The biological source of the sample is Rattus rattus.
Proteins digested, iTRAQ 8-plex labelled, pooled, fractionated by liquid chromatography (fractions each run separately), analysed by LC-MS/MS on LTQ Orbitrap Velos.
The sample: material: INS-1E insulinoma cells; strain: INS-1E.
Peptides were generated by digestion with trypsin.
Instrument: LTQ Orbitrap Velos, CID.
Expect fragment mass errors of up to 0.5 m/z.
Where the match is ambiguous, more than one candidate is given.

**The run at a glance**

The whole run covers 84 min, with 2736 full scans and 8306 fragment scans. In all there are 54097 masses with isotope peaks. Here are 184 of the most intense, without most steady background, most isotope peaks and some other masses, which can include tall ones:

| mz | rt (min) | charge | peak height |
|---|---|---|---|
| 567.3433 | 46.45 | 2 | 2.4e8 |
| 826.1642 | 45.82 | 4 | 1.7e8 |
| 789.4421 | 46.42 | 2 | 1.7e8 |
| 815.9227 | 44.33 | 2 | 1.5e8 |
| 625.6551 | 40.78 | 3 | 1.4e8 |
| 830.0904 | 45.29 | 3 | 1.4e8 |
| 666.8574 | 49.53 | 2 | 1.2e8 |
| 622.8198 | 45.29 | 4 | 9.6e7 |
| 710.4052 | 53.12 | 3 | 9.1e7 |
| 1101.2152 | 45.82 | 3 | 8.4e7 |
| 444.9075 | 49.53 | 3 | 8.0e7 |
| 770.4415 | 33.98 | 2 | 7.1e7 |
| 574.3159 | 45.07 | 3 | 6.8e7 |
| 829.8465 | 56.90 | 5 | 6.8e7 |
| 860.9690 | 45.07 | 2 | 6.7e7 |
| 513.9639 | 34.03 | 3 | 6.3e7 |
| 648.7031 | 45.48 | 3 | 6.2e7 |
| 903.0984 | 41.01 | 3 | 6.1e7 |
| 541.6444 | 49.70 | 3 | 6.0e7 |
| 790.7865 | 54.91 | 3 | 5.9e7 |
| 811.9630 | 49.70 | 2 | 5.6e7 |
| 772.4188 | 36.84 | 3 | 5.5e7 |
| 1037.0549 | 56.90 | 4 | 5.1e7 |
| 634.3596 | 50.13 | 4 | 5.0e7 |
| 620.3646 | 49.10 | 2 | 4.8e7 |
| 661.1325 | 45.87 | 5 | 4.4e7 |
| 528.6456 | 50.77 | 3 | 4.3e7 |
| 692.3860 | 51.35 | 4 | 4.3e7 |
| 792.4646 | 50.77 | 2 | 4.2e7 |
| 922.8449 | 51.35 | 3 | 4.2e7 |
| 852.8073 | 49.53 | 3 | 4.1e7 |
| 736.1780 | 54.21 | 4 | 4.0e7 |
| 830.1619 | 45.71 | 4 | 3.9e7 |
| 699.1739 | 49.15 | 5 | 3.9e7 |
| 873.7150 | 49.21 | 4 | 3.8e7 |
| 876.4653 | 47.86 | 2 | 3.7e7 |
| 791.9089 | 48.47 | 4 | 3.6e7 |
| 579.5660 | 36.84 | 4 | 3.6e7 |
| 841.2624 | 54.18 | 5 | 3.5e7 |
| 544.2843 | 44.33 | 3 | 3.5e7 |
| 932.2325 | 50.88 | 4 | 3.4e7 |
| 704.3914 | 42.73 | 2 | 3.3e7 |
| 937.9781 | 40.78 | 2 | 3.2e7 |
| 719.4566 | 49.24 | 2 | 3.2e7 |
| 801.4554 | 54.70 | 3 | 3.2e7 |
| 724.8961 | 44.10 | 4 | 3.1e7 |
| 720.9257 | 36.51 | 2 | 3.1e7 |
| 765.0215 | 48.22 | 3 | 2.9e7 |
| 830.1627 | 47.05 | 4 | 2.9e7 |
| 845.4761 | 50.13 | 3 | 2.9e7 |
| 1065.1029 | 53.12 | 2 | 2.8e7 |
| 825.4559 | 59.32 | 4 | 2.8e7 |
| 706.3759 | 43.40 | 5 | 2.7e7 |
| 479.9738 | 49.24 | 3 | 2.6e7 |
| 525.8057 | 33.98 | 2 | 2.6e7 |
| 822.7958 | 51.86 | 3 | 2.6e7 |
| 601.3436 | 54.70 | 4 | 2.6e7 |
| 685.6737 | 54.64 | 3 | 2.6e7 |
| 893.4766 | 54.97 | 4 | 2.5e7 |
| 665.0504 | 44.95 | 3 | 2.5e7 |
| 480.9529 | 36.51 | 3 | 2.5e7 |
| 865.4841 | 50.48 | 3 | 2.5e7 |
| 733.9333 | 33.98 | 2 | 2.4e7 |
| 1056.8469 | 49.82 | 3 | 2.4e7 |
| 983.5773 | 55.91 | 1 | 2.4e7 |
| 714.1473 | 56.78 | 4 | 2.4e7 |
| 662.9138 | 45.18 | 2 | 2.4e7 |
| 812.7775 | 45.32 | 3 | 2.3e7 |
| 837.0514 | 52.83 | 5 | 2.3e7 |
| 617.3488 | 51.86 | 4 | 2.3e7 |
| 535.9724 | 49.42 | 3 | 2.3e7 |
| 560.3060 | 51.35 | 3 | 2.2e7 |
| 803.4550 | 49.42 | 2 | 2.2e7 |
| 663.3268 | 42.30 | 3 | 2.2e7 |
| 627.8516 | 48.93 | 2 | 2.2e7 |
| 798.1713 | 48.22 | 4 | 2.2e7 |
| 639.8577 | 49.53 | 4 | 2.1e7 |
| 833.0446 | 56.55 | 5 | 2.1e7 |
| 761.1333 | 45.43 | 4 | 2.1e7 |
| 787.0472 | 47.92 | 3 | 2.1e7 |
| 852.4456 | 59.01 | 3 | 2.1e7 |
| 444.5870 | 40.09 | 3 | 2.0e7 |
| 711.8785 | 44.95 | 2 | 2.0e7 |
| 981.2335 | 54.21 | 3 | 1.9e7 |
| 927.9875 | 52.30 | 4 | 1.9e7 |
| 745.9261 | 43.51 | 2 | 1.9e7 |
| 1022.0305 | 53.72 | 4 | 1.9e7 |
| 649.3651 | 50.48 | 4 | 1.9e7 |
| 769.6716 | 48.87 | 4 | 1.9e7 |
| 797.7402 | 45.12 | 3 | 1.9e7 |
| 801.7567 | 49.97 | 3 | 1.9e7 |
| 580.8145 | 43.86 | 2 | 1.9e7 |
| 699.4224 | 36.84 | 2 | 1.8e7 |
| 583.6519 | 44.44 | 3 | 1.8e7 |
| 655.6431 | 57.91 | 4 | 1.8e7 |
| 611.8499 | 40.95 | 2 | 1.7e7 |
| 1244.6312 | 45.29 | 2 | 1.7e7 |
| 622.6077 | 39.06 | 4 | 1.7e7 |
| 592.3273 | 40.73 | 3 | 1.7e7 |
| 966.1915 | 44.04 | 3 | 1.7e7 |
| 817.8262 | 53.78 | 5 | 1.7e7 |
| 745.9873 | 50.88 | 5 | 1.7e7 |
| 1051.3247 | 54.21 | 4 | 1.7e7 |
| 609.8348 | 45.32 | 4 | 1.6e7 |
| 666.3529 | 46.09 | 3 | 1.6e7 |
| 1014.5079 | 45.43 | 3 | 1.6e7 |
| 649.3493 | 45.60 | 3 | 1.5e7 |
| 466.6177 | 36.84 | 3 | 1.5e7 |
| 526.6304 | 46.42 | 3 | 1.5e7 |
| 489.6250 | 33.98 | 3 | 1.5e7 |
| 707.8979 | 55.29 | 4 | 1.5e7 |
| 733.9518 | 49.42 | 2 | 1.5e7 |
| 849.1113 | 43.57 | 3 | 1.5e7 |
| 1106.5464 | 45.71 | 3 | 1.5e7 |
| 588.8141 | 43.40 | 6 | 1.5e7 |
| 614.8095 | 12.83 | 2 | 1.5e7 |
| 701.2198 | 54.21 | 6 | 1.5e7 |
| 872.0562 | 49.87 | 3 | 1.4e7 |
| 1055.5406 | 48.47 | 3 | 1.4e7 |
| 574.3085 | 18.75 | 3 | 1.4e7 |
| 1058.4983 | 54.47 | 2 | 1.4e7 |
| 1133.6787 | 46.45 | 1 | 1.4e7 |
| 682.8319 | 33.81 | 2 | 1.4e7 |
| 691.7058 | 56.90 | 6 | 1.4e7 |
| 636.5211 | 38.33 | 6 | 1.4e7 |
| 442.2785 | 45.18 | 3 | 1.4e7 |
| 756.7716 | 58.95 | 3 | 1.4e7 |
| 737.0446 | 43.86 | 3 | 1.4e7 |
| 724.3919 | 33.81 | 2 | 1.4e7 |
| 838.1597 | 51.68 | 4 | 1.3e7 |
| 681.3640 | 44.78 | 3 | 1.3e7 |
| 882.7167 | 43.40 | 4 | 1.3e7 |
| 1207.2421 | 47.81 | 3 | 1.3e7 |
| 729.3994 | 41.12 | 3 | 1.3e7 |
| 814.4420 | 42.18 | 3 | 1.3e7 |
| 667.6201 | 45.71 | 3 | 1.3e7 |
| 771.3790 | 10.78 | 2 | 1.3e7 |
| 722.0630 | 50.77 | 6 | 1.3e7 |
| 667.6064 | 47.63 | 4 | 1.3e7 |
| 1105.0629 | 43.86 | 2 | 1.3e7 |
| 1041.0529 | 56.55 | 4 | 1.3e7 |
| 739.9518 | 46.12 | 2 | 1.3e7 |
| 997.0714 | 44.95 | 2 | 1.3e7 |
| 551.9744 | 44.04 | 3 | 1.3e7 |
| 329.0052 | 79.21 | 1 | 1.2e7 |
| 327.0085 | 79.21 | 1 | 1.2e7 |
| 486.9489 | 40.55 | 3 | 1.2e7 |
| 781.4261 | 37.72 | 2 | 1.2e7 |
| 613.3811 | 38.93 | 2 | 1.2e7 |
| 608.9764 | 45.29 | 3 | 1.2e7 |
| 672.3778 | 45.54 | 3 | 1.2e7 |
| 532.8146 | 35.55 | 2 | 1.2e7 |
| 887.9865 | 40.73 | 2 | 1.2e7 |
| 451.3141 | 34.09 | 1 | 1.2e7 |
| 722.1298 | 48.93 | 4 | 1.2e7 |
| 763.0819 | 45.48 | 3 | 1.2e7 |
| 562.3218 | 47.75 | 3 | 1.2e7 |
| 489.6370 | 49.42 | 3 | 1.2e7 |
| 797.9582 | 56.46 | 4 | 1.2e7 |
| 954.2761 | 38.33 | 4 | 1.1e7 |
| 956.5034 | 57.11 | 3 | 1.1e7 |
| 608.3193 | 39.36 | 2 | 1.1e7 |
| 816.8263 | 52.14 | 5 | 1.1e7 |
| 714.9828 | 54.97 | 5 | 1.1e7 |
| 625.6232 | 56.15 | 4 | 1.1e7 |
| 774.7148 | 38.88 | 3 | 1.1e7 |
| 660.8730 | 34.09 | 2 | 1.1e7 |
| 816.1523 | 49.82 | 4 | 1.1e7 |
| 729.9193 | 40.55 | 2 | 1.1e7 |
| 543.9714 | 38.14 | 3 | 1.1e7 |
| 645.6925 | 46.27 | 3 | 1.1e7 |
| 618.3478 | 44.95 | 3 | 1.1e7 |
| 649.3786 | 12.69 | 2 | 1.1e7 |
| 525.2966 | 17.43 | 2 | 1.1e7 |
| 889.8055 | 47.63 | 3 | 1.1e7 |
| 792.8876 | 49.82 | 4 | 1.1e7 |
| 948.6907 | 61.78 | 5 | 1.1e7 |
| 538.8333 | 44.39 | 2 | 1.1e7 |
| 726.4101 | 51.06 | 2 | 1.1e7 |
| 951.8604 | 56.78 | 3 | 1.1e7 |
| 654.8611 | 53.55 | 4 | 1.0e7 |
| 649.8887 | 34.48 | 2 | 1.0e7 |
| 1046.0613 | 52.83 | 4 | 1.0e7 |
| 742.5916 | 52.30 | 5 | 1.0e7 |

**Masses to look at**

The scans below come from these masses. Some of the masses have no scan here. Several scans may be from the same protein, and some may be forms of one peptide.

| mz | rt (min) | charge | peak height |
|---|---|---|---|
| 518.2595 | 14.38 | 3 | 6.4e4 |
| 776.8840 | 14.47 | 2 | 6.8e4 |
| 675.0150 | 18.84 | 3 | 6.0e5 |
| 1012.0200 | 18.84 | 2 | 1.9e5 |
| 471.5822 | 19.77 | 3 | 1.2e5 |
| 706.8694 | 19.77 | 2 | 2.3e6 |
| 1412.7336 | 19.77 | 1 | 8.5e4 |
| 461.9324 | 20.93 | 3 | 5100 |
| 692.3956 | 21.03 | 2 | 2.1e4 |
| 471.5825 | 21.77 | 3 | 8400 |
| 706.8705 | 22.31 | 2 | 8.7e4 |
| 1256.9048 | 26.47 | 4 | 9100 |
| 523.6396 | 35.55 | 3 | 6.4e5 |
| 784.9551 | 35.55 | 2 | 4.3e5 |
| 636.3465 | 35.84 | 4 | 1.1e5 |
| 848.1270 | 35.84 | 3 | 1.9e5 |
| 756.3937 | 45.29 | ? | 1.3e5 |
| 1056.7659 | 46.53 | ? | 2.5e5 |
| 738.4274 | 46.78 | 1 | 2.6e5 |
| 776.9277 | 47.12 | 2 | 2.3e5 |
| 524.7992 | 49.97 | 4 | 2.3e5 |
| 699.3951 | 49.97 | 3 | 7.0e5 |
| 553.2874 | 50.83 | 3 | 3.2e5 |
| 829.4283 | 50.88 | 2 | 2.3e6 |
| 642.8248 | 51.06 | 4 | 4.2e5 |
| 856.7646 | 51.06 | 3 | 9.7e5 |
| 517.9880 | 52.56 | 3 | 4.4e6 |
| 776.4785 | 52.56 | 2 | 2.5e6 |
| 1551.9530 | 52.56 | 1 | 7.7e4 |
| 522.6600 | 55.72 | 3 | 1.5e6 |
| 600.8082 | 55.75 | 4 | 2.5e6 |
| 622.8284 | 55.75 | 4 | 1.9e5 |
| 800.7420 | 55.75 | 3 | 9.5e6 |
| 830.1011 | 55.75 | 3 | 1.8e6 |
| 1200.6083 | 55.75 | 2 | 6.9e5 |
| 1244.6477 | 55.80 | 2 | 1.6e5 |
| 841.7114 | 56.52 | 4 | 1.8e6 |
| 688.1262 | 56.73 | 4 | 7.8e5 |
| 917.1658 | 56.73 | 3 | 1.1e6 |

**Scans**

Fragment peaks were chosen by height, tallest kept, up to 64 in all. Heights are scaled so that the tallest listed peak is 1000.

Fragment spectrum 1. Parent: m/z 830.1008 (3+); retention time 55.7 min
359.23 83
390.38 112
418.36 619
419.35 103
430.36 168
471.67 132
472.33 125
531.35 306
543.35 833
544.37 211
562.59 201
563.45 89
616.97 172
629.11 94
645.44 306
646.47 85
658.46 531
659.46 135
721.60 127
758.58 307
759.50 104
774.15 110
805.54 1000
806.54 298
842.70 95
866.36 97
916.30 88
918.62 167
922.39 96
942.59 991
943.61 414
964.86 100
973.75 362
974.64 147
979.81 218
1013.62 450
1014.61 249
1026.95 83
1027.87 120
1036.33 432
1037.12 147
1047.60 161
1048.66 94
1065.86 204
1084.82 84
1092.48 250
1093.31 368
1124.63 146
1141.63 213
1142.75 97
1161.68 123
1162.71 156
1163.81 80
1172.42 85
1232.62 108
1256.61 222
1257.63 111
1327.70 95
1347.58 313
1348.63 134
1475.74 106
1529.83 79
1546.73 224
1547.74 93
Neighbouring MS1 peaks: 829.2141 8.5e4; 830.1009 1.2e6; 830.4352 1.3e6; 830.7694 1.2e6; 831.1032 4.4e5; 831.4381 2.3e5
Rank 1: (itraq8)-IINLC(cam)ENADQAHFDLALAR (prob. 0.99)
Protein: HEAT repeat containing 5B (Heatr5b, A0ABK0LGW6, Rattus norvegicus)
Fragment ions: 359.23 [y3], 390.38 [a1], 418.36 [b1], 419.35 [b1 isotope], 430.36 [y4], 531.35 [b2], 543.35 [y5], 544.37 [y5 isotope], 629.11 [y11++], 645.44 [b3], 646.47 [b3 isotope], 658.46 [y6], 659.46 [y6 isotope], 721.60 [y13++], 758.58 [b4], 759.50 [b4 isotope], 774.15 [b11++], 805.54 [y7], 806.54 [y7 isotope], 842.70 [b12++], 866.36 [y15++], 916.30 [b13++], 918.62 [b5], 922.39 [y16++], 942.59 [y8], 943.61 [y8 isotope], 973.75 [b14++], 979.81 [y17++], 1013.62 [y9], 1014.61 [y9 isotope], 1036.33 [y18++], 1047.60 [b6], 1048.66 [b6 isotope], 1065.86 [b16++], 1124.63 [y10-NH3], 1141.63 [y10], 1142.75 [y10 isotope], 1161.68 [b7], 1232.62 [b8], 1256.61 [y11], 1257.63 [y11 isotope], 1327.70 [y12], 1347.58 [b9], 1348.63 [b9 isotope], 1475.74 [b10], 1529.83 [b11-NH3], 1546.73 [b11], 1547.74 [b11 isotope]

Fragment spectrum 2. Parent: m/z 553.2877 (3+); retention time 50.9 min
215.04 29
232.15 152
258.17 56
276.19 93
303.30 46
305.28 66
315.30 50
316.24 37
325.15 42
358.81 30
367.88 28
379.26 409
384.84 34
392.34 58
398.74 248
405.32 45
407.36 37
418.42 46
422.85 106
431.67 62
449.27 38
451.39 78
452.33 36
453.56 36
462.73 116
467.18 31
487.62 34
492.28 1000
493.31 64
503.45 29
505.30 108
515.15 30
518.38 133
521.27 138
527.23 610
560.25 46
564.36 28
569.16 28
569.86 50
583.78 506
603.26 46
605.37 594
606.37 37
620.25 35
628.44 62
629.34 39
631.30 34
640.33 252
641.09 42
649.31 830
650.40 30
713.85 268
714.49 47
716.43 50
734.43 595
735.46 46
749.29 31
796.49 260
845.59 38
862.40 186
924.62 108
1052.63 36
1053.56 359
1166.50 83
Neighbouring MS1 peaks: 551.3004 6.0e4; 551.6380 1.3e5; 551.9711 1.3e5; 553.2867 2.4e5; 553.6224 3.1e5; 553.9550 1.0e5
Rank 1: (itraq8)-SEQFQEILM(ox)GR (prob. 0.99)
Protein: Guanylyl cyclase C (Gucy2c, P23897, Rattus norvegicus)
Fragment ions: 232.15 [y2], 303.30 [y5++], 367.88 [y6++], 379.26 [y3], 392.34 [b1], 398.74 [b4++], 422.85 [y7-H2O++], 431.67 [y7++], 462.73 [b5++], 492.28 [y4], 505.30 [y8++], 518.38 [b6-H2O++], 521.27 [b2], 527.23 [b6++], 583.78 [b7++], 605.37 [y5], 606.37 [y5 isotope], 640.33 [b8++], 649.31 [b3], 650.40 [b3 isotope], 713.85 [b9++], 716.43 [y6-H2O], 734.43 [y6], 735.46 [y6 isotope], 796.49 [b4], 862.40 [y7], 924.62 [b5], 1053.56 [b6], 1166.50 [b7]

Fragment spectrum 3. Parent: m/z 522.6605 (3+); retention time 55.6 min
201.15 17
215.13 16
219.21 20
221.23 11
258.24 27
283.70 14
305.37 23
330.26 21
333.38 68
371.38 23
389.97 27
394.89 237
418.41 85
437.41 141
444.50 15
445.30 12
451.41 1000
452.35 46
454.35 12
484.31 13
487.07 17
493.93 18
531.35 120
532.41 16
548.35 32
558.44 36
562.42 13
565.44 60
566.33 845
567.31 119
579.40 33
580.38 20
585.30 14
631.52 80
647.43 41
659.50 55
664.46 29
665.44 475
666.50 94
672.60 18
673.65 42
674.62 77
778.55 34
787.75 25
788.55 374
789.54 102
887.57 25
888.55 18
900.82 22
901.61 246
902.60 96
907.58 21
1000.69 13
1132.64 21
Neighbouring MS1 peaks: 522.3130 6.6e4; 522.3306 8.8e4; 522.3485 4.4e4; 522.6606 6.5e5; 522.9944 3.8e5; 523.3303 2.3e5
Rank 1: (itraq8)-LIQEIVDK(itraq8) (prob. 0.98)
Protein: Fragile X messenger ribonucleoprotein 1 (Fmr1, Q80WE1, Rattus norvegicus)
Fragment ions: 333.38 [y3++], 389.97 [y4++], 394.89 [b4++], 418.41 [b1], 451.41 [y1], 452.35 [y1 isotope], 531.35 [b2], 532.41 [b2 isotope], 548.35 [y2-H2O], 558.44 [b7++], 566.33 [y2], 567.31 [y2 isotope], 631.52 [a3], 647.43 [y3-H2O], 659.50 [b3], 665.44 [y3], 666.50 [y3 isotope], 778.55 [y4], 788.55 [b4], 789.54 [b4 isotope], 901.61 [b5], 902.60 [b5 isotope], 907.58 [y5], 1000.69 [b6]

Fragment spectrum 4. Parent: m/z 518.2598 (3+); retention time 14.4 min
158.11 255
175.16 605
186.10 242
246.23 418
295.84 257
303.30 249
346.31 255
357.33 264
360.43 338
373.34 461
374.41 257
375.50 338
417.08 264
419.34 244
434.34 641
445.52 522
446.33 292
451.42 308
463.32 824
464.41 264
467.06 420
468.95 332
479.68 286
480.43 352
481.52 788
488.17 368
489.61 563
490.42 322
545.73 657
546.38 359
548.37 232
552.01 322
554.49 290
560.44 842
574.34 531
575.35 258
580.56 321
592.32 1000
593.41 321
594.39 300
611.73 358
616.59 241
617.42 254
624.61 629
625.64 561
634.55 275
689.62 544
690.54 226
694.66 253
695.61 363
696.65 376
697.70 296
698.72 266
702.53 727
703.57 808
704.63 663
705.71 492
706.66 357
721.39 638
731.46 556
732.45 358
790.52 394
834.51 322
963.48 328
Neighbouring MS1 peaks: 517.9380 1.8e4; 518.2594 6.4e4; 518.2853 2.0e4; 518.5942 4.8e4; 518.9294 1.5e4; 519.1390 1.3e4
Rank 1: (itraq8)-ERELEEC(cam)QR (prob. 0.99)
Protein: E3 ubiquitin-protein ligase CHIP (Stub1, A6HD62, Rattus norvegicus)
Fragment ions: 158.11 [y1-NH3], 175.16 [y1], 295.84 [b2++], 303.30 [y2], 360.43 [b3++], 417.08 [b4++], 434.34 [b1], 463.32 [y3], 464.41 [y3 isotope], 481.52 [b5++], 545.73 [b6++], 560.44 [y8++], 592.32 [y4], 593.41 [y4 isotope], 721.39 [y5], 834.51 [y6], 963.48 [y7]

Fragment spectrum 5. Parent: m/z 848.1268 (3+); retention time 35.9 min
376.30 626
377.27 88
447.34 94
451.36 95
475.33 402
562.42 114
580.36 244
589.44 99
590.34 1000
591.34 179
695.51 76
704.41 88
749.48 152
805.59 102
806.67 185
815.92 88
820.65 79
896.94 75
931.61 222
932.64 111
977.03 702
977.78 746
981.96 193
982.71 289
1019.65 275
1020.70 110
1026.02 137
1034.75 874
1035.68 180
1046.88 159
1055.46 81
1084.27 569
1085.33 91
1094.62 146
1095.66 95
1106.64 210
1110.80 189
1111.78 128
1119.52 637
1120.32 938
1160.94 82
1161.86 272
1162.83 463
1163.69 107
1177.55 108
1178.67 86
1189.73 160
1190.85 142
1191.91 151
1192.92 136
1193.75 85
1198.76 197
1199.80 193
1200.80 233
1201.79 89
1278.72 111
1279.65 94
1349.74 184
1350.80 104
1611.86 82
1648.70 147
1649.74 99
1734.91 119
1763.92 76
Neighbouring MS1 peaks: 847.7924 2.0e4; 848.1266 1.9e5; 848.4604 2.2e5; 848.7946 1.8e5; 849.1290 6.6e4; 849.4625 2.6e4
Rank 1: (itraq8)-AVDNQVYVATASPARDEK(itraq8) (prob. 0.99)
Protein: Omega-amidase NIT2 (Nit2, Q497B0, Rattus norvegicus)
Fragment ions: 376.30 [b1], 377.27 [b1 isotope], 447.34 [a2], 451.36 [y1], 475.33 [b2], 562.42 [a3 or y2-H2O], 580.36 [y2], 589.44 [y8++], 590.34 [b3], 591.34 [b3 isotope], 695.51 [y3], 704.41 [b4], 806.67 [y12++], 931.61 [b6], 932.64 [b6 isotope], 977.03 [y15++], 981.96 [b16++], 1019.65 [y6], 1020.70 [y6 isotope], 1034.75 [y16++], 1046.88 [b17++], 1084.27 [y17++], 1094.62 [b7], 1095.66 [b7 isotope], 1106.64 [y7], 1177.55 [y8], 1178.67 [y8 isotope], 1278.72 [y9], 1279.65 [y9 isotope], 1349.74 [y10], 1350.80 [y10 isotope], 1611.86 [y12]

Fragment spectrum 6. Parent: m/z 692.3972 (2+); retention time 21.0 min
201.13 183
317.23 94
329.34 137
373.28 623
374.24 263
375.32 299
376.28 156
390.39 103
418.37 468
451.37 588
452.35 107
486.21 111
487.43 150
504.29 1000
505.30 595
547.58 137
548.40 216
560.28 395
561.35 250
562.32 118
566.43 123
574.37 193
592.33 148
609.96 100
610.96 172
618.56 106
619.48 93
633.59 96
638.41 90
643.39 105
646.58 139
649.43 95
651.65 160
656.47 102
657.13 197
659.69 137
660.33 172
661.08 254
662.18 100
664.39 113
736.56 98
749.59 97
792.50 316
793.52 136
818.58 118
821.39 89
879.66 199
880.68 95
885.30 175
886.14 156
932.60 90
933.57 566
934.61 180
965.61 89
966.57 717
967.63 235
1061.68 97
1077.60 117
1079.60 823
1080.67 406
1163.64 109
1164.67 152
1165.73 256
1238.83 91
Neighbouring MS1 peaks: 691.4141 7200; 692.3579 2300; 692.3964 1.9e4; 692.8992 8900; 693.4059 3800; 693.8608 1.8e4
Rank 1: (itraq8)-ISSPEDK(itraq8) (prob. 0.95)
Protein: Nuclear receptor binding SET domain protein 2 (Nsd2, D4A9J4, Rattus norvegicus)
Fragment ions: 390.39 [a1], 418.37 [b1], 451.37 [y1], 452.35 [y1 isotope], 487.43 [b2-H2O], 548.40 [y2-H2O], 566.43 [y2], 574.37 [b3-H2O], 592.33 [b3], 792.50 [y4], 793.52 [y4 isotope], 818.58 [b5], 879.66 [y5], 880.68 [y5 isotope], 933.57 [b6], 934.61 [b6 isotope], 966.57 [y6], 967.63 [y6 isotope]

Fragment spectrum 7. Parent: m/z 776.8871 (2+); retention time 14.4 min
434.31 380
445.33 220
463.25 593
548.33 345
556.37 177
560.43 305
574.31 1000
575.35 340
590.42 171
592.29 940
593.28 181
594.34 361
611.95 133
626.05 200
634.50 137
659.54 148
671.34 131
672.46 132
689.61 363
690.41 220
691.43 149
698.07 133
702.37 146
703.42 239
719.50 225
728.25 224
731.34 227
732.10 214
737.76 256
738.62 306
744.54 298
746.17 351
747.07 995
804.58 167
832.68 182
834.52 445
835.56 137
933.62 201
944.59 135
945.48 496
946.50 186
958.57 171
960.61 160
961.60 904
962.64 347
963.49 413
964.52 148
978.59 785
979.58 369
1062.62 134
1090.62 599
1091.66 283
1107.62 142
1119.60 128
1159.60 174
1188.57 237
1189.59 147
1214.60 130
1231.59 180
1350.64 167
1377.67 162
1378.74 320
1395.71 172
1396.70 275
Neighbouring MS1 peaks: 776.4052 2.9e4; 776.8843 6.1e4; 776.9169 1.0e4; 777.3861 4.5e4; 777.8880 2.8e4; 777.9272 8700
The same neutral mass as scan 4, in a different charge state and at about the same time. Shared peaks include scan 4's b1, y3, y4, y6, y7 and y8++.
Rank 1: (itraq8)-ERELEEC(cam)QR (prob. 0.99)
Protein: E3 ubiquitin-protein ligase CHIP (Stub1, A6HD62, Rattus norvegicus)
Fragment ions: 434.31 [b1], 445.33 [y3-H2O], 463.25 [y3], 560.43 [y8++], 590.42 [b2], 592.29 [y4], 593.28 [y4 isotope], 626.05 [b7++], 702.37 [b3-NH3], 719.50 [b3], 804.58 [a4], 832.68 [b4], 834.52 [y6], 835.56 [y6 isotope], 933.62 [a5], 944.59 [b5-NH3], 961.60 [b5], 962.64 [b5 isotope], 963.49 [y7], 964.52 [y7 isotope], 1062.62 [a6], 1090.62 [b6], 1091.66 [b6 isotope], 1119.60 [y8], 1378.74 [b8]

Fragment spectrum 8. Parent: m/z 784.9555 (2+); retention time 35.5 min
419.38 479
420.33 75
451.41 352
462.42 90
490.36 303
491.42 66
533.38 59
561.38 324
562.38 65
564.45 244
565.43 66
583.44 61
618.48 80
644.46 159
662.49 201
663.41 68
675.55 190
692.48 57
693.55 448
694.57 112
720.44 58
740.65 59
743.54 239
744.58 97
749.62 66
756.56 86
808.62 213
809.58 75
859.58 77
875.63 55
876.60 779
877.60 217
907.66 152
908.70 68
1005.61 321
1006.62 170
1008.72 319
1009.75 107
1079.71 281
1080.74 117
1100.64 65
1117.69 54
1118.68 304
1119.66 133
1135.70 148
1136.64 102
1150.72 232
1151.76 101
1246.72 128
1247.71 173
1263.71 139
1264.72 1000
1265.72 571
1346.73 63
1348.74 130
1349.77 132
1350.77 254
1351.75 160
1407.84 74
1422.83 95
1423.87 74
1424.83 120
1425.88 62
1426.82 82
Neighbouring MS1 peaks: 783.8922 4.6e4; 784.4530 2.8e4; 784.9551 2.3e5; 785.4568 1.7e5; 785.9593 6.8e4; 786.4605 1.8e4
Rank 1: (itraq8)-NAATVDELK(itraq8) (prob. 0.99)
Protein: SH3-containing GRB2-like protein 3-interacting protein 1 (Sgip1, P0DJJ3, Rattus norvegicus)
Fragment ions: 419.38 [b1], 420.33 [b1 isotope], 451.41 [y1], 462.42 [a2], 490.36 [b2], 491.42 [b2 isotope], 533.38 [a3], 561.38 [b3], 562.38 [b3 isotope], 564.45 [y2], 565.43 [y2 isotope], 644.46 [b4-H2O], 662.49 [b4], 663.41 [b4 isotope], 675.55 [y3-H2O], 693.55 [y3], 694.57 [y3 isotope], 743.54 [b5-H2O], 744.58 [b5-H2O isotope], 808.62 [y4], 809.58 [y4 isotope], 859.58 [b6-NH3], 876.60 [b6], 877.60 [b6 isotope], 907.66 [y5], 908.70 [y5 isotope], 1005.61 [b7], 1006.62 [b7 isotope], 1008.72 [y6], 1009.75 [y6 isotope], 1079.71 [y7], 1080.74 [y7 isotope], 1100.64 [b8-H2O], 1118.68 [b8], 1119.66 [b8 isotope], 1150.72 [y8], 1151.76 [y8 isotope]

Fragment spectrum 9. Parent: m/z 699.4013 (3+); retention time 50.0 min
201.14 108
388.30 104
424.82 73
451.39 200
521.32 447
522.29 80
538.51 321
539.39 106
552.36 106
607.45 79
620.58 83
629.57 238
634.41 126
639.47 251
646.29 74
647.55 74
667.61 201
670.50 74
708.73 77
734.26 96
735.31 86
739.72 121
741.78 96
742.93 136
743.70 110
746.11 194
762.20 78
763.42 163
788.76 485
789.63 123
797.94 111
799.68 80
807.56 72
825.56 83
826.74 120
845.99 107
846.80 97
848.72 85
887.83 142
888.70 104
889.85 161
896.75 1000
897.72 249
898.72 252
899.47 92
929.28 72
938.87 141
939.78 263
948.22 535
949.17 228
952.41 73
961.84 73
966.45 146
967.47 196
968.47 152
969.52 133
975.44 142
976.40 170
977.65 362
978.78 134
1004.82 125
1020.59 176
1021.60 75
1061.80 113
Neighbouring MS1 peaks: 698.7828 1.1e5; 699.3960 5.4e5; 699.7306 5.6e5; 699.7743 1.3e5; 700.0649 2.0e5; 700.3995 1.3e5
Rank 1: (itraq8)-TDLEQEVEQLK(itraq8)R (prob. 0.90)
Protein: Optineurin (Optn, Q8R5M4, Rattus norvegicus)
Fragment ions: 424.82 [y4++], 521.32 [b2], 522.29 [b2 isotope], 538.51 [y6++], 607.45 [y2], 634.41 [b3], 667.61 [y8++], 763.42 [b4], 788.76 [y10++], 845.99 [y11++], 848.72 [y4], 961.84 [b11++], 977.65 [y5], 978.78 [y5 isotope], 1020.59 [b6], 1021.60 [b6 isotope]

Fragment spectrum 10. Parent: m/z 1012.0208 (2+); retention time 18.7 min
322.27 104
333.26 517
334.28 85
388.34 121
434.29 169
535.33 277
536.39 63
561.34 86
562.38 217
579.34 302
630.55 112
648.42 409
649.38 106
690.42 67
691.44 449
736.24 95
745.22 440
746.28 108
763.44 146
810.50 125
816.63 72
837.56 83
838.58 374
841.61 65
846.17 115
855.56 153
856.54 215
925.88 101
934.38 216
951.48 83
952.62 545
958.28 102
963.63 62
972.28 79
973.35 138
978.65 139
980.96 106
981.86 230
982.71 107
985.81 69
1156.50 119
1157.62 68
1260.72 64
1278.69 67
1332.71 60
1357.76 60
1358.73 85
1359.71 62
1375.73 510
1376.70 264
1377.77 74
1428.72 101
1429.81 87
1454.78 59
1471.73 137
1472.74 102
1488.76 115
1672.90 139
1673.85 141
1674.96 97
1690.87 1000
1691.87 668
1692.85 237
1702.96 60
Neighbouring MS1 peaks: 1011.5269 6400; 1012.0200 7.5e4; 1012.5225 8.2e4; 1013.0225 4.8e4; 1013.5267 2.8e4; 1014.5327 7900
Rank 1: (itraq8)-TEPLASSNRDTVDSAR (prob. 0.90)
Protein: Fibronectin type III domain containing 3a (Fndc3a, A0A8I6AXU9, Rattus norvegicus)
Fragment ions: 333.26 [y3], 535.33 [b2], 536.39 [b2 isotope], 648.42 [y6], 649.38 [y6 isotope], 745.22 [y14++ or b4], 763.44 [y7], 816.63 [b5], 846.17 [b13++], 1260.72 [b9], 1278.69 [y12], 1357.76 [b10-H2O], 1358.73 [b10-NH3], 1359.71 [b10-NH3 isotope], 1375.73 [b10], 1376.70 [b10 isotope], 1471.73 [y14-NH3], 1472.74 [y14-NH3 isotope], 1488.76 [y14], 1672.90 [b13-H2O], 1690.87 [b13], 1691.87 [b13 isotope]

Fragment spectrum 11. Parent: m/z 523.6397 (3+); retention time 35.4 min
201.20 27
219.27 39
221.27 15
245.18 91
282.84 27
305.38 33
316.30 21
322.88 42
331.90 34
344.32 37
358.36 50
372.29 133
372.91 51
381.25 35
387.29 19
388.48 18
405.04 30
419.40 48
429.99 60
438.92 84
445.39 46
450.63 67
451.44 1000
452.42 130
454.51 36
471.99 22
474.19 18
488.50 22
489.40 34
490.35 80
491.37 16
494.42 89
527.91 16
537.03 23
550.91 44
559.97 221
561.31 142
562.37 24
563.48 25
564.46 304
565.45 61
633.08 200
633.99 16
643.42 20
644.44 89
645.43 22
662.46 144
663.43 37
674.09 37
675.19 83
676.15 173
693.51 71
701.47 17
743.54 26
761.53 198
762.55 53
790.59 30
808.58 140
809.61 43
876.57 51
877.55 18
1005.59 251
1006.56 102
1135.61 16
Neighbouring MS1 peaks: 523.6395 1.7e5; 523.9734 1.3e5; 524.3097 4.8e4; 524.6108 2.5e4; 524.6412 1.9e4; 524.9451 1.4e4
Same neutral mass as scan 8, at another charge and at about the same time. The peaks in common include that scan's b3, b4, b6, b7, y1, y2, y3 and y4.
Rank 1: (itraq8)-NAATVDELK(itraq8) (prob. 0.99)
Protein: SH3-containing GRB2-like protein 3-interacting protein 1 (Sgip1, P0DJJ3, Rattus norvegicus)
Fragment ions: 282.84 [y2++], 322.88 [b4-H2O++], 331.90 [b4++], 372.29 [b5-H2O++], 381.25 [b5++], 405.04 [y4++], 419.40 [b1], 438.92 [b6++], 451.44 [y1], 452.42 [y1 isotope], 454.51 [y5++], 490.35 [b2], 491.37 [b2 isotope], 494.42 [b7-H2O++], 550.91 [b8-H2O++], 559.97 [b8++], 561.31 [b3], 562.37 [b3 isotope], 564.46 [y2], 565.45 [y2 isotope], 644.44 [b4-H2O], 662.46 [b4], 663.43 [b4 isotope], 693.51 [y3], 743.54 [b5-H2O], 761.53 [b5], 762.55 [b5 isotope], 808.58 [y4], 809.61 [y4 isotope], 876.57 [b6], 877.55 [b6 isotope], 1005.59 [b7], 1006.56 [b7 isotope]

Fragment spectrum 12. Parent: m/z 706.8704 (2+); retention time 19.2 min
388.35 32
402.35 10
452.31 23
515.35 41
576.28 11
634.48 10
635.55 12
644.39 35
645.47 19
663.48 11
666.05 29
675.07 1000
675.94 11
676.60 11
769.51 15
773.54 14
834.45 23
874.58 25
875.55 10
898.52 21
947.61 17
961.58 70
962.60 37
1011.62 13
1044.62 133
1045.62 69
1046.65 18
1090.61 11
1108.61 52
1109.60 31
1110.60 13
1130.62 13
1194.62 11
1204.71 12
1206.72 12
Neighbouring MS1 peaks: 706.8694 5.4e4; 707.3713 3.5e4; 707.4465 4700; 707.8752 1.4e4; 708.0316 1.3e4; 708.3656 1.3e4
Rank 1: (itraq8)-M(ox)STEEIVQR (prob. 0.90)
Protein: 26S proteasome regulatory subunit 6A (Psmc3, Q63569, Rattus norvegicus)
Fragment ions: 402.35 [y3], 452.31 [b1], 515.35 [y4], 644.39 [y5], 645.47 [y5 isotope], 874.58 [y7], 875.55 [y7 isotope], 898.52 [b5], 961.58 [y8], 962.60 [y8 isotope], 1011.62 [b6]

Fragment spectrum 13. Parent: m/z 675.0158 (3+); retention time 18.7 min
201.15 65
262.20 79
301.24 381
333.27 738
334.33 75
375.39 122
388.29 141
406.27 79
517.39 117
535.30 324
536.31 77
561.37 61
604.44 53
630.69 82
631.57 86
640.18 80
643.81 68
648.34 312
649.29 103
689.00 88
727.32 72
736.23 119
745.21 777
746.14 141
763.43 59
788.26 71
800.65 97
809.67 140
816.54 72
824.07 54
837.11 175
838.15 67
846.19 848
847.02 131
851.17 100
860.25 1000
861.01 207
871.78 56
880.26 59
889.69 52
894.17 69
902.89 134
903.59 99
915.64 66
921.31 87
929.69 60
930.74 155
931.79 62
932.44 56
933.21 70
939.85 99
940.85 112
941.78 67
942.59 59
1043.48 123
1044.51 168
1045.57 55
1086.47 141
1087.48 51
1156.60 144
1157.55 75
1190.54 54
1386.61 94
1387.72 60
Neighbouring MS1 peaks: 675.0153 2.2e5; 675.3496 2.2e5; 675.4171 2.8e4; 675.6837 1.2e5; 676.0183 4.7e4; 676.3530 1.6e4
The same neutral mass as scan 10, at another charge and at about the same time. Recurring here: that scan's b2, b5, b13++, y3, y6 and y7.
Rank 1: (itraq8)-TEPLASSNRDTVDSAR (prob. 0.99)
Protein: Fibronectin type III domain containing 3a (Fndc3a, A0A8I6AXU9, Rattus norvegicus)
Fragment ions: 333.27 [y3], 406.27 [b1], 517.39 [y9++ or b2-H2O], 535.30 [b2], 536.31 [b2 isotope], 630.69 [b9++ or y12-H2O++], 648.34 [y6], 649.29 [y6 isotope], 745.21 [y14++], 763.43 [y7], 800.65 [y15-H2O++], 809.67 [y15++], 816.54 [b5], 837.11 [b13-H2O++], 846.19 [b13++], 889.69 [b14++], 903.59 [b6], 1190.54 [y11-NH3]

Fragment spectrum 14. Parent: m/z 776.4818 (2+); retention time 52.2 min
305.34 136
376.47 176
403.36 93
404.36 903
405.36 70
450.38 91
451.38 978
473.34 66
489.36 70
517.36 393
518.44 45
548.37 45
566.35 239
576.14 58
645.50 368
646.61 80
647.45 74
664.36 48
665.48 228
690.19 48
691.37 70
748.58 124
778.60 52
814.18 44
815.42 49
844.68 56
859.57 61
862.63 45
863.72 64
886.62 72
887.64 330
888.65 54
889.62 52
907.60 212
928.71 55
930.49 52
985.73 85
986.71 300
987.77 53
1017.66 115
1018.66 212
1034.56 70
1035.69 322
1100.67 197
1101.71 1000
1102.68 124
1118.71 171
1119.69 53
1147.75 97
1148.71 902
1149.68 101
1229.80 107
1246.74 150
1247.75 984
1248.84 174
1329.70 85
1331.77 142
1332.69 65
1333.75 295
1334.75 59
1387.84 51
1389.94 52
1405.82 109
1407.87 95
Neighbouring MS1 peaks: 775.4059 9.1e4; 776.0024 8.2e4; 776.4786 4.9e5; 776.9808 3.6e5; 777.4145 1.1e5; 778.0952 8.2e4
Rank 1: (itraq8)-VIQEIVDK(itraq8) (prob. 0.99)
Protein: FMR1 autosomal homolog 2 (Fxr2, A0A8J8YNR6, Rattus norvegicus)
Fragment ions: 376.47 [a1], 404.36 [b1], 405.36 [b1 isotope], 451.38 [y1], 489.36 [a2], 517.36 [b2], 548.37 [y2-H2O], 566.35 [y2], 645.50 [b3], 646.61 [b3 isotope], 665.48 [y3], 778.60 [y4], 859.57 [a5], 887.64 [b5], 888.65 [b5 isotope], 907.60 [y5], 986.71 [b6], 987.77 [b6 isotope], 1017.66 [y6-H2O], 1018.66 [y6-NH3], 1035.69 [y6], 1101.71 [b7], 1102.68 [b7 isotope], 1148.71 [y7], 1149.68 [y7 isotope]

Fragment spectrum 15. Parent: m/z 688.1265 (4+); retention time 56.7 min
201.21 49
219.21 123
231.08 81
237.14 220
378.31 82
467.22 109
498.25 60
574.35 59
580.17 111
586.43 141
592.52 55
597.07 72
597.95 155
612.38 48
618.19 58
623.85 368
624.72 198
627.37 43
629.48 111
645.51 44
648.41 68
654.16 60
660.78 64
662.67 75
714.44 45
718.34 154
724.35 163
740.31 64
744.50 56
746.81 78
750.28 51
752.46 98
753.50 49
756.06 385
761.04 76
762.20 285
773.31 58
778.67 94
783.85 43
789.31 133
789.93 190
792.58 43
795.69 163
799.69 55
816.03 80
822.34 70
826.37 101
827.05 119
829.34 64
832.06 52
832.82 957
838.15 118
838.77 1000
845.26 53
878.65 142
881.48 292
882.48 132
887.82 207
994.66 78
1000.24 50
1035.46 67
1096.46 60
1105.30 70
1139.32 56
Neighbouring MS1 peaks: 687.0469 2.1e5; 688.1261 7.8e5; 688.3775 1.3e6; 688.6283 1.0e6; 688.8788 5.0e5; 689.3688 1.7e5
Rank 1: VGEFSGANK(itraq8)EK(itraq8)LEATITEFA (prob. 0.99)
Protein: Thioredoxin (Txn, P11232, Rattus norvegicus)
Fragment ions: 219.21 [y2-H2O], 237.14 [y2], 467.22 [y4], 597.95 [b9++], 623.85 [b12+++], 648.41 [b7], 724.35 [b15+++], 752.46 [y7], 753.50 [y7 isotope], 762.20 [b8 or b16+++], 778.67 [y11++], 795.69 [b17+++], 838.77 [b18+++], 878.65 [b11++], 881.48 [y8], 882.48 [y8 isotope], 887.82 [b19+++]

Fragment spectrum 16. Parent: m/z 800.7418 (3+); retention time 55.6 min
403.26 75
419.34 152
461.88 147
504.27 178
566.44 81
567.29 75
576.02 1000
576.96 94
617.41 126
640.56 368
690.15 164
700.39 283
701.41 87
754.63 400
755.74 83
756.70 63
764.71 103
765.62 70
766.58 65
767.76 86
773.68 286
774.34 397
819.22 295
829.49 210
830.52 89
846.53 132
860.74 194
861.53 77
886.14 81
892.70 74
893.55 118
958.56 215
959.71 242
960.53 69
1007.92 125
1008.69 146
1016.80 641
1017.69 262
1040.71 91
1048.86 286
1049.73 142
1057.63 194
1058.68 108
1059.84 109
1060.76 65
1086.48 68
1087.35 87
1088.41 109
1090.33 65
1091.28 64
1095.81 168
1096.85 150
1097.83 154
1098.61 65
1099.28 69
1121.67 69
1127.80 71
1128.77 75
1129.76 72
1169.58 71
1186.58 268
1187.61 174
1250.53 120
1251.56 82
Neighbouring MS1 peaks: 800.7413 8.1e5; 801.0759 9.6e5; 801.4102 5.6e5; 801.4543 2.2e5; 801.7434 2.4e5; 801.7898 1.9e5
Rank 1: (itraq8)-NFSLRIDEVEEM(ox)LTNNR (prob. 0.99)
Protein: NADH dehydrogenase [ubiquinone] iron-sulfur protein 2, mitochondrial (Ndufs2, Q641Y2, Rattus norvegicus)
Fragment ions: 403.26 [y3], 419.34 [b1], 461.88 [b5++], 504.27 [y4], 566.44 [b2], 576.02 [b7++], 617.41 [y5], 640.56 [b8++], 690.15 [b9++], 754.63 [b10++], 819.22 [b11++], 892.70 [b12++], 893.55 [y7], 1121.67 [y9], 1250.53 [y10], 1251.56 [y10 isotope]

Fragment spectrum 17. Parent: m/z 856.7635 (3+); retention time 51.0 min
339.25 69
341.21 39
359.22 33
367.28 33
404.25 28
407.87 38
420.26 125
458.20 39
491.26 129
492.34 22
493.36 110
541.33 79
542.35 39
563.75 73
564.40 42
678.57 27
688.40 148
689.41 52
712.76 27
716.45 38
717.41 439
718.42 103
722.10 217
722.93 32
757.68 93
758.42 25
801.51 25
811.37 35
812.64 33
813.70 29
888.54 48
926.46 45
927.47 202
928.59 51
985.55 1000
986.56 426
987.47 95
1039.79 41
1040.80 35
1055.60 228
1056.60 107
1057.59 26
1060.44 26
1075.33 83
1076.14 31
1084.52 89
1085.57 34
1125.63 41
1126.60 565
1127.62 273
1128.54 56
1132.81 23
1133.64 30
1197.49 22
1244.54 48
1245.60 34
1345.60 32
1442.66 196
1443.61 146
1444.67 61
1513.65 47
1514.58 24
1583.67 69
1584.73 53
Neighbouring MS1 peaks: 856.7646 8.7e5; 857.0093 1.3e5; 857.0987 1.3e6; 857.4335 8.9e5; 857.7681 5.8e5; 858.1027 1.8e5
Rank 1: (itraq8)-DAPEPLQAPTC(cam)VPSLFHNDR (prob. 0.99)
Protein: Poly [ADP-ribose] polymerase (Parp4, A0A096MK99, Rattus norvegicus)
Fragment ions: 404.25 [y3], 420.26 [b1], 491.26 [b2], 492.34 [b2 isotope], 493.36 [y8++], 541.33 [y4], 688.40 [y5], 717.41 [b4], 718.42 [b4 isotope], 722.10 [y12++], 757.68 [y13++], 801.51 [y6], 888.54 [y7], 926.46 [y16++], 927.47 [b6], 928.59 [b6 isotope], 985.55 [y8], 986.56 [y8 isotope], 1055.60 [b7], 1056.60 [b7 isotope], 1075.33 [y19++], 1084.52 [y9], 1085.57 [y9 isotope], 1126.60 [b8], 1127.62 [b8 isotope], 1244.54 [y10], 1245.60 [y10 isotope], 1345.60 [y11], 1442.66 [y12], 1443.61 [y12 isotope], 1513.65 [y13], 1514.58 [y13 isotope], 1583.67 [b12], 1584.73 [b12 isotope]

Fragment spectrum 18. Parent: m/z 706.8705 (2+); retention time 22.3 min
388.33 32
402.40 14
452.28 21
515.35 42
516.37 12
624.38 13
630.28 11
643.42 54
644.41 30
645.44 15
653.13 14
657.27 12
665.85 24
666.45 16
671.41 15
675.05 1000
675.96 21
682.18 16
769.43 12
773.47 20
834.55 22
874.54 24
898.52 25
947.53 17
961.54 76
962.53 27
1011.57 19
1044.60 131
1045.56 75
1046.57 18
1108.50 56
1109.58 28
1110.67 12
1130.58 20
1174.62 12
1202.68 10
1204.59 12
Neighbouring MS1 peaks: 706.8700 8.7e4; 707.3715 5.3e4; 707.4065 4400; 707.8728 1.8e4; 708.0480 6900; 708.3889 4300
Same precursor as scan 12, but 3 min later. The peaks in common include that scan's b1, b5, b6, y4, y7 and y8.
Rank 1: (itraq8)-M(ox)STEEIVQR (prob. 0.90)
Protein: 26S proteasome regulatory subunit 6A (Psmc3, Q63569, Rattus norvegicus)
Fragment ions: 452.28 [b1], 515.35 [y4], 516.37 [y4 isotope], 769.43 [b4], 773.47 [y6], 874.54 [y7], 898.52 [b5], 961.54 [y8], 962.53 [y8 isotope], 1011.57 [b6]

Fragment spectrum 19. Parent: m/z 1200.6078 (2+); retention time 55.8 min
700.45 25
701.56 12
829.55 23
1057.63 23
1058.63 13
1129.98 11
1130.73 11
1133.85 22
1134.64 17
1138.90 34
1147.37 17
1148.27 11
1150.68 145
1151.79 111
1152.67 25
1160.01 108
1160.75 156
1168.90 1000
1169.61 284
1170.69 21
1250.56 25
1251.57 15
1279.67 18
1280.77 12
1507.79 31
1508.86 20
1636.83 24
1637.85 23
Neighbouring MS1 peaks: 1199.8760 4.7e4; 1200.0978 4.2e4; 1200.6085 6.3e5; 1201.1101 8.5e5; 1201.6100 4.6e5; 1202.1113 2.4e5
Rank 1: (itraq8)-NFSLRIDEVEEM(ox)LTNNR (prob. 0.90)
Protein: NADH dehydrogenase [ubiquinone] iron-sulfur protein 2, mitochondrial (Ndufs2, Q641Y2, Rattus norvegicus)
Fragment ions: 1150.68 [b7], 1151.79 [b7 isotope], 1250.56 [y10], 1251.57 [y10 isotope], 1279.67 [b8], 1280.77 [b8 isotope], 1507.79 [b10], 1508.86 [b10 isotope], 1636.83 [b11], 1637.85 [b11 isotope]

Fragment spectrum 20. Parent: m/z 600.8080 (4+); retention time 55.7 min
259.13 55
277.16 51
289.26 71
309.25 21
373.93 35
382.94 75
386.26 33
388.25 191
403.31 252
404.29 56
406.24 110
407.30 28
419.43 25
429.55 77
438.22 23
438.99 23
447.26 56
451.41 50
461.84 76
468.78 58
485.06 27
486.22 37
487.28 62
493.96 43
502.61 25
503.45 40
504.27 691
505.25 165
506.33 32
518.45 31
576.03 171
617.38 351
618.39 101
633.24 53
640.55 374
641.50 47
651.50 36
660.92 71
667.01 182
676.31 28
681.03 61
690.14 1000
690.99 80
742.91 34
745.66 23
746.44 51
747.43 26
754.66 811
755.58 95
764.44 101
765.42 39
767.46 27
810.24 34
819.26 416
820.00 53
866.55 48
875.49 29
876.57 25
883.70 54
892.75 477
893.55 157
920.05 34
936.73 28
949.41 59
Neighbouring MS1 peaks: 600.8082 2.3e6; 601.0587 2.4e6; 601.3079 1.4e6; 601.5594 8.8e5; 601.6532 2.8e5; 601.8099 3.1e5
The same neutral mass as scan 16, in a different charge state and at about the same time. Shared peaks include scan 16's b8++, b9++, b10++, b11++, b12++, y3, y4 and y5.
Rank 1: (itraq8)-NFSLRIDEVEEM(ox)LTNNR (prob. 0.99)
Protein: NADH dehydrogenase [ubiquinone] iron-sulfur protein 2, mitochondrial (Ndufs2, Q641Y2, Rattus norvegicus)
Fragment ions: 289.26 [y2], 386.26 [y3-NH3], 403.31 [y3], 404.29 [y3 isotope], 419.43 [b1], 487.28 [y4-NH3], 504.27 [y4], 505.25 [y4 isotope], 576.03 [b7++], 617.38 [y5], 618.39 [y5 isotope], 640.55 [b8++], 690.14 [b9++], 746.44 [y6-H2O], 754.66 [b10++], 764.44 [y6], 765.42 [y6 isotope], 819.26 [b11++], 875.49 [y7-H2O], 892.75 [b12++]

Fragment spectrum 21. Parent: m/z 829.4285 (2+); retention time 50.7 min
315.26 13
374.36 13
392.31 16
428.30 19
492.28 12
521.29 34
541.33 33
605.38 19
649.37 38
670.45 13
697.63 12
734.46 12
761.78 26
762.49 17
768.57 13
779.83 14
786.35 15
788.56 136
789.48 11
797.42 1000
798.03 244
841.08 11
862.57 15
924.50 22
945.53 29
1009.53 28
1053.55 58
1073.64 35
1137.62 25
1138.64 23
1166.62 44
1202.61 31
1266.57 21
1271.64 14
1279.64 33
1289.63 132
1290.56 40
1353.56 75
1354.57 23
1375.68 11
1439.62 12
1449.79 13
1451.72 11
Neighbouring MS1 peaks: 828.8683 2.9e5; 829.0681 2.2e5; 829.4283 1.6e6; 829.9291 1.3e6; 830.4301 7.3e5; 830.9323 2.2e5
The same neutral mass as scan 2, in a different charge state and at about the same time. Recurring here: that scan's b1, b2, b3, b5, b6, b7 and y4.
Rank 1: (itraq8)-SEQFQEILM(ox)GR (prob. 0.90)
Protein: Guanylyl cyclase C (Gucy2c, P23897, Rattus norvegicus)
Fragment ions: 392.31 [b1], 492.28 [y4], 521.29 [b2], 649.37 [b3], 924.50 [b5], 1009.53 [y8], 1053.55 [b6], 1137.62 [y9], 1166.62 [b7], 1266.57 [y10], 1279.64 [b8]

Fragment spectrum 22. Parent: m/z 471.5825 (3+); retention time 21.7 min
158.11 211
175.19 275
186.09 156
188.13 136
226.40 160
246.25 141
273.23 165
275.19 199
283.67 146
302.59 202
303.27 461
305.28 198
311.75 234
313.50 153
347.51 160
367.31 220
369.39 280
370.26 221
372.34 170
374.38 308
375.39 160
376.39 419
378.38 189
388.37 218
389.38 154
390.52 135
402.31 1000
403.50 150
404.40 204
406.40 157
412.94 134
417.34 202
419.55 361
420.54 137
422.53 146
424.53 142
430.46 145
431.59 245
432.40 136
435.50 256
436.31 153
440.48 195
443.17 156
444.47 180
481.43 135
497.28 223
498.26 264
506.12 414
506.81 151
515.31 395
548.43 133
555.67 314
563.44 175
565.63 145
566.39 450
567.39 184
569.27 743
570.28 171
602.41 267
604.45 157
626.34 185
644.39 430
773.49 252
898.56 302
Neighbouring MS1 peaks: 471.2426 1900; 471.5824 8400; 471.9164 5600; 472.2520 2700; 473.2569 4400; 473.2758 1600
The same neutral mass as scan 12, at another charge, but 3 min later. Recurring here: that scan's b5, y3, y4 and y5.
Rank 1: (itraq8)-M(ox)STEEIVQR (prob. 0.99)
Protein: 26S proteasome regulatory subunit 6A (Psmc3, Q63569, Rattus norvegicus)
Fragment ions: 158.11 [y1-NH3], 175.19 [y1], 303.27 [y2], 376.39 [b4-H2O++], 402.31 [y3], 403.50 [y3 isotope], 481.43 [y8++], 506.12 [b6++], 515.31 [y4], 555.67 [b7++], 644.39 [y5], 773.49 [y6], 898.56 [b5]

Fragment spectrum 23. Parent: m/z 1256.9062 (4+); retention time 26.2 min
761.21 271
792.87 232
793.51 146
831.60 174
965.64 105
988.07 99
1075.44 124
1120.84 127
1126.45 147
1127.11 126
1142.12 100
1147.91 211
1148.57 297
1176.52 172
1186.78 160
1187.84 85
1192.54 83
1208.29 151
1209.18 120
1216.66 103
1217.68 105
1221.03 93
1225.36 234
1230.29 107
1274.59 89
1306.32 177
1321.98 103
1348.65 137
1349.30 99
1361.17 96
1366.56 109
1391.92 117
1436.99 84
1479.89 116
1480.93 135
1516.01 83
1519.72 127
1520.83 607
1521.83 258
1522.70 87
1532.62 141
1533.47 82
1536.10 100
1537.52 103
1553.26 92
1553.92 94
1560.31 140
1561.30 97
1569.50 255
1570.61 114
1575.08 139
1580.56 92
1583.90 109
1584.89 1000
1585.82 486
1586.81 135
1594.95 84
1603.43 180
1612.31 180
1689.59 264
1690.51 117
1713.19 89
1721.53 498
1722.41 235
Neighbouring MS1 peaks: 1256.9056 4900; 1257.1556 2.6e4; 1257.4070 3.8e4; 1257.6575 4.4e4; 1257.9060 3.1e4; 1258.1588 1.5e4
Rank 1: none found

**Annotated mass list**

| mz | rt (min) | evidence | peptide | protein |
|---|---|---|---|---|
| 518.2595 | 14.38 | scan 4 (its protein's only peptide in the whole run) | (itraq8)-ERELEEC(cam)QR | Stub1 (rests on one peptide) |
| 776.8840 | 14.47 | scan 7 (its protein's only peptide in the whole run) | (itraq8)-ERELEEC(cam)QR | Stub1 (rests on one peptide) |
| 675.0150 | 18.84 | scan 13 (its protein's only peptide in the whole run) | (itraq8)-TEPLASSNRDTVDSAR | Fndc3a (rests on one peptide) |
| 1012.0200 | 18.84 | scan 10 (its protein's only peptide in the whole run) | (itraq8)-TEPLASSNRDTVDSAR | Fndc3a (rests on one peptide) |
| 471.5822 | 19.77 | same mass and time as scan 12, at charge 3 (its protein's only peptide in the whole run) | (itraq8)-M(ox)STEEIVQR | Psmc3 (rests on one peptide) |
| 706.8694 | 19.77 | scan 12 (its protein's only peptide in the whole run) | (itraq8)-M(ox)STEEIVQR | Psmc3 (rests on one peptide) |
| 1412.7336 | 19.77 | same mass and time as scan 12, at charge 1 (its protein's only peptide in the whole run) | (itraq8)-M(ox)STEEIVQR | Psmc3 (rests on one peptide) |
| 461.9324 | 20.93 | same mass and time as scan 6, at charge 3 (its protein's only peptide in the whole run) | (itraq8)-ISSPEDK(itraq8) | Nsd2 (rests on one peptide) |
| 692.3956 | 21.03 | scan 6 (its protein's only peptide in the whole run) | (itraq8)-ISSPEDK(itraq8) | Nsd2 (rests on one peptide) |
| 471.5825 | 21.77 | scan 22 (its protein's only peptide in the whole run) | (itraq8)-M(ox)STEEIVQR | Psmc3 (rests on one peptide) |
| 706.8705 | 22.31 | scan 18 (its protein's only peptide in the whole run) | (itraq8)-M(ox)STEEIVQR | Psmc3 (rests on one peptide) |
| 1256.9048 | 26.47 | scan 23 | unlabelled | - |
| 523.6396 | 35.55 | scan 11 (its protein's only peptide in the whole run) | (itraq8)-NAATVDELK(itraq8) | Sgip1 (rests on one peptide) |
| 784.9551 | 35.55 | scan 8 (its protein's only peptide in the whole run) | (itraq8)-NAATVDELK(itraq8) | Sgip1 (rests on one peptide) |
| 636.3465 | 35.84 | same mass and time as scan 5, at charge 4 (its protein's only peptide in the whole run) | (itraq8)-AVDNQVYVATASPARDEK(itraq8) | Nit2 (rests on one peptide) |
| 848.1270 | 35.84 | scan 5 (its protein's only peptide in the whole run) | (itraq8)-AVDNQVYVATASPARDEK(itraq8) | Nit2 (rests on one peptide) |
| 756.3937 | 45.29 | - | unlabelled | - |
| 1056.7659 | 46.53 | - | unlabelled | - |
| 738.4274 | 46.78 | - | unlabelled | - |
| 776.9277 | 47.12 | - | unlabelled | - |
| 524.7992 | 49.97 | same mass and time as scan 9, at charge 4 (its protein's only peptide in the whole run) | (itraq8)-TDLEQEVEQLK(itraq8)R | Optn (rests on one peptide) |
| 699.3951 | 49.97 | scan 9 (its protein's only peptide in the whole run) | (itraq8)-TDLEQEVEQLK(itraq8)R | Optn (rests on one peptide) |
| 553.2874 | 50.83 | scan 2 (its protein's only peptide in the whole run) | (itraq8)-SEQFQEILM(ox)GR | Gucy2c (rests on one peptide) |
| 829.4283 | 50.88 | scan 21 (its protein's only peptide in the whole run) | (itraq8)-SEQFQEILM(ox)GR | Gucy2c (rests on one peptide) |
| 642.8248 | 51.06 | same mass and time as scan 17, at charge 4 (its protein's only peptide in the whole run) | (itraq8)-DAPEPLQAPTC(cam)VPSLFHNDR | Parp4 (rests on one peptide) |
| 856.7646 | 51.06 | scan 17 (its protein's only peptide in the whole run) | (itraq8)-DAPEPLQAPTC(cam)VPSLFHNDR | Parp4 (rests on one peptide) |
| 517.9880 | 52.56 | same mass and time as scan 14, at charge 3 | (itraq8)-VIQEIVDK(itraq8) | Fxr2 |
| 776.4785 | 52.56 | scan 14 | (itraq8)-VIQEIVDK(itraq8) | Fxr2 |
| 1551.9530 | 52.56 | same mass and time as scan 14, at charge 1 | (itraq8)-VIQEIVDK(itraq8) | Fxr2 |
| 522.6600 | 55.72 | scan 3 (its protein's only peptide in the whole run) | (itraq8)-LIQEIVDK(itraq8) | Fmr1 (rests on one peptide) |
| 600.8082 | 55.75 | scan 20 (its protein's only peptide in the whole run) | (itraq8)-NFSLRIDEVEEM(ox)LTNNR | Ndufs2 (rests on one peptide) |
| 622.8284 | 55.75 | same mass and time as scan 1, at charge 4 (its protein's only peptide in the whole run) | (itraq8)-IINLC(cam)ENADQAHFDLALAR | Heatr5b (rests on one peptide) |
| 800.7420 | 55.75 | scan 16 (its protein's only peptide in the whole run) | (itraq8)-NFSLRIDEVEEM(ox)LTNNR | Ndufs2 (rests on one peptide) |
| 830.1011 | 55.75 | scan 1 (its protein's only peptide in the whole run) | (itraq8)-IINLC(cam)ENADQAHFDLALAR | Heatr5b (rests on one peptide) |
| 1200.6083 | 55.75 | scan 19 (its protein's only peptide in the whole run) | (itraq8)-NFSLRIDEVEEM(ox)LTNNR | Ndufs2 (rests on one peptide) |
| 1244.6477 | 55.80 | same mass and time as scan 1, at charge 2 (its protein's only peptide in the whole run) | (itraq8)-IINLC(cam)ENADQAHFDLALAR | Heatr5b (rests on one peptide) |
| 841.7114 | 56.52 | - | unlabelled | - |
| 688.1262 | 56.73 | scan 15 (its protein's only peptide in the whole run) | VGEFSGANK(itraq8)EK(itraq8)LEATITEFA | Txn (rests on one peptide) |
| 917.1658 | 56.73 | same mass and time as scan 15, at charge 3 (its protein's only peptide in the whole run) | VGEFSGANK(itraq8)EK(itraq8)LEATITEFA | Txn (rests on one peptide) |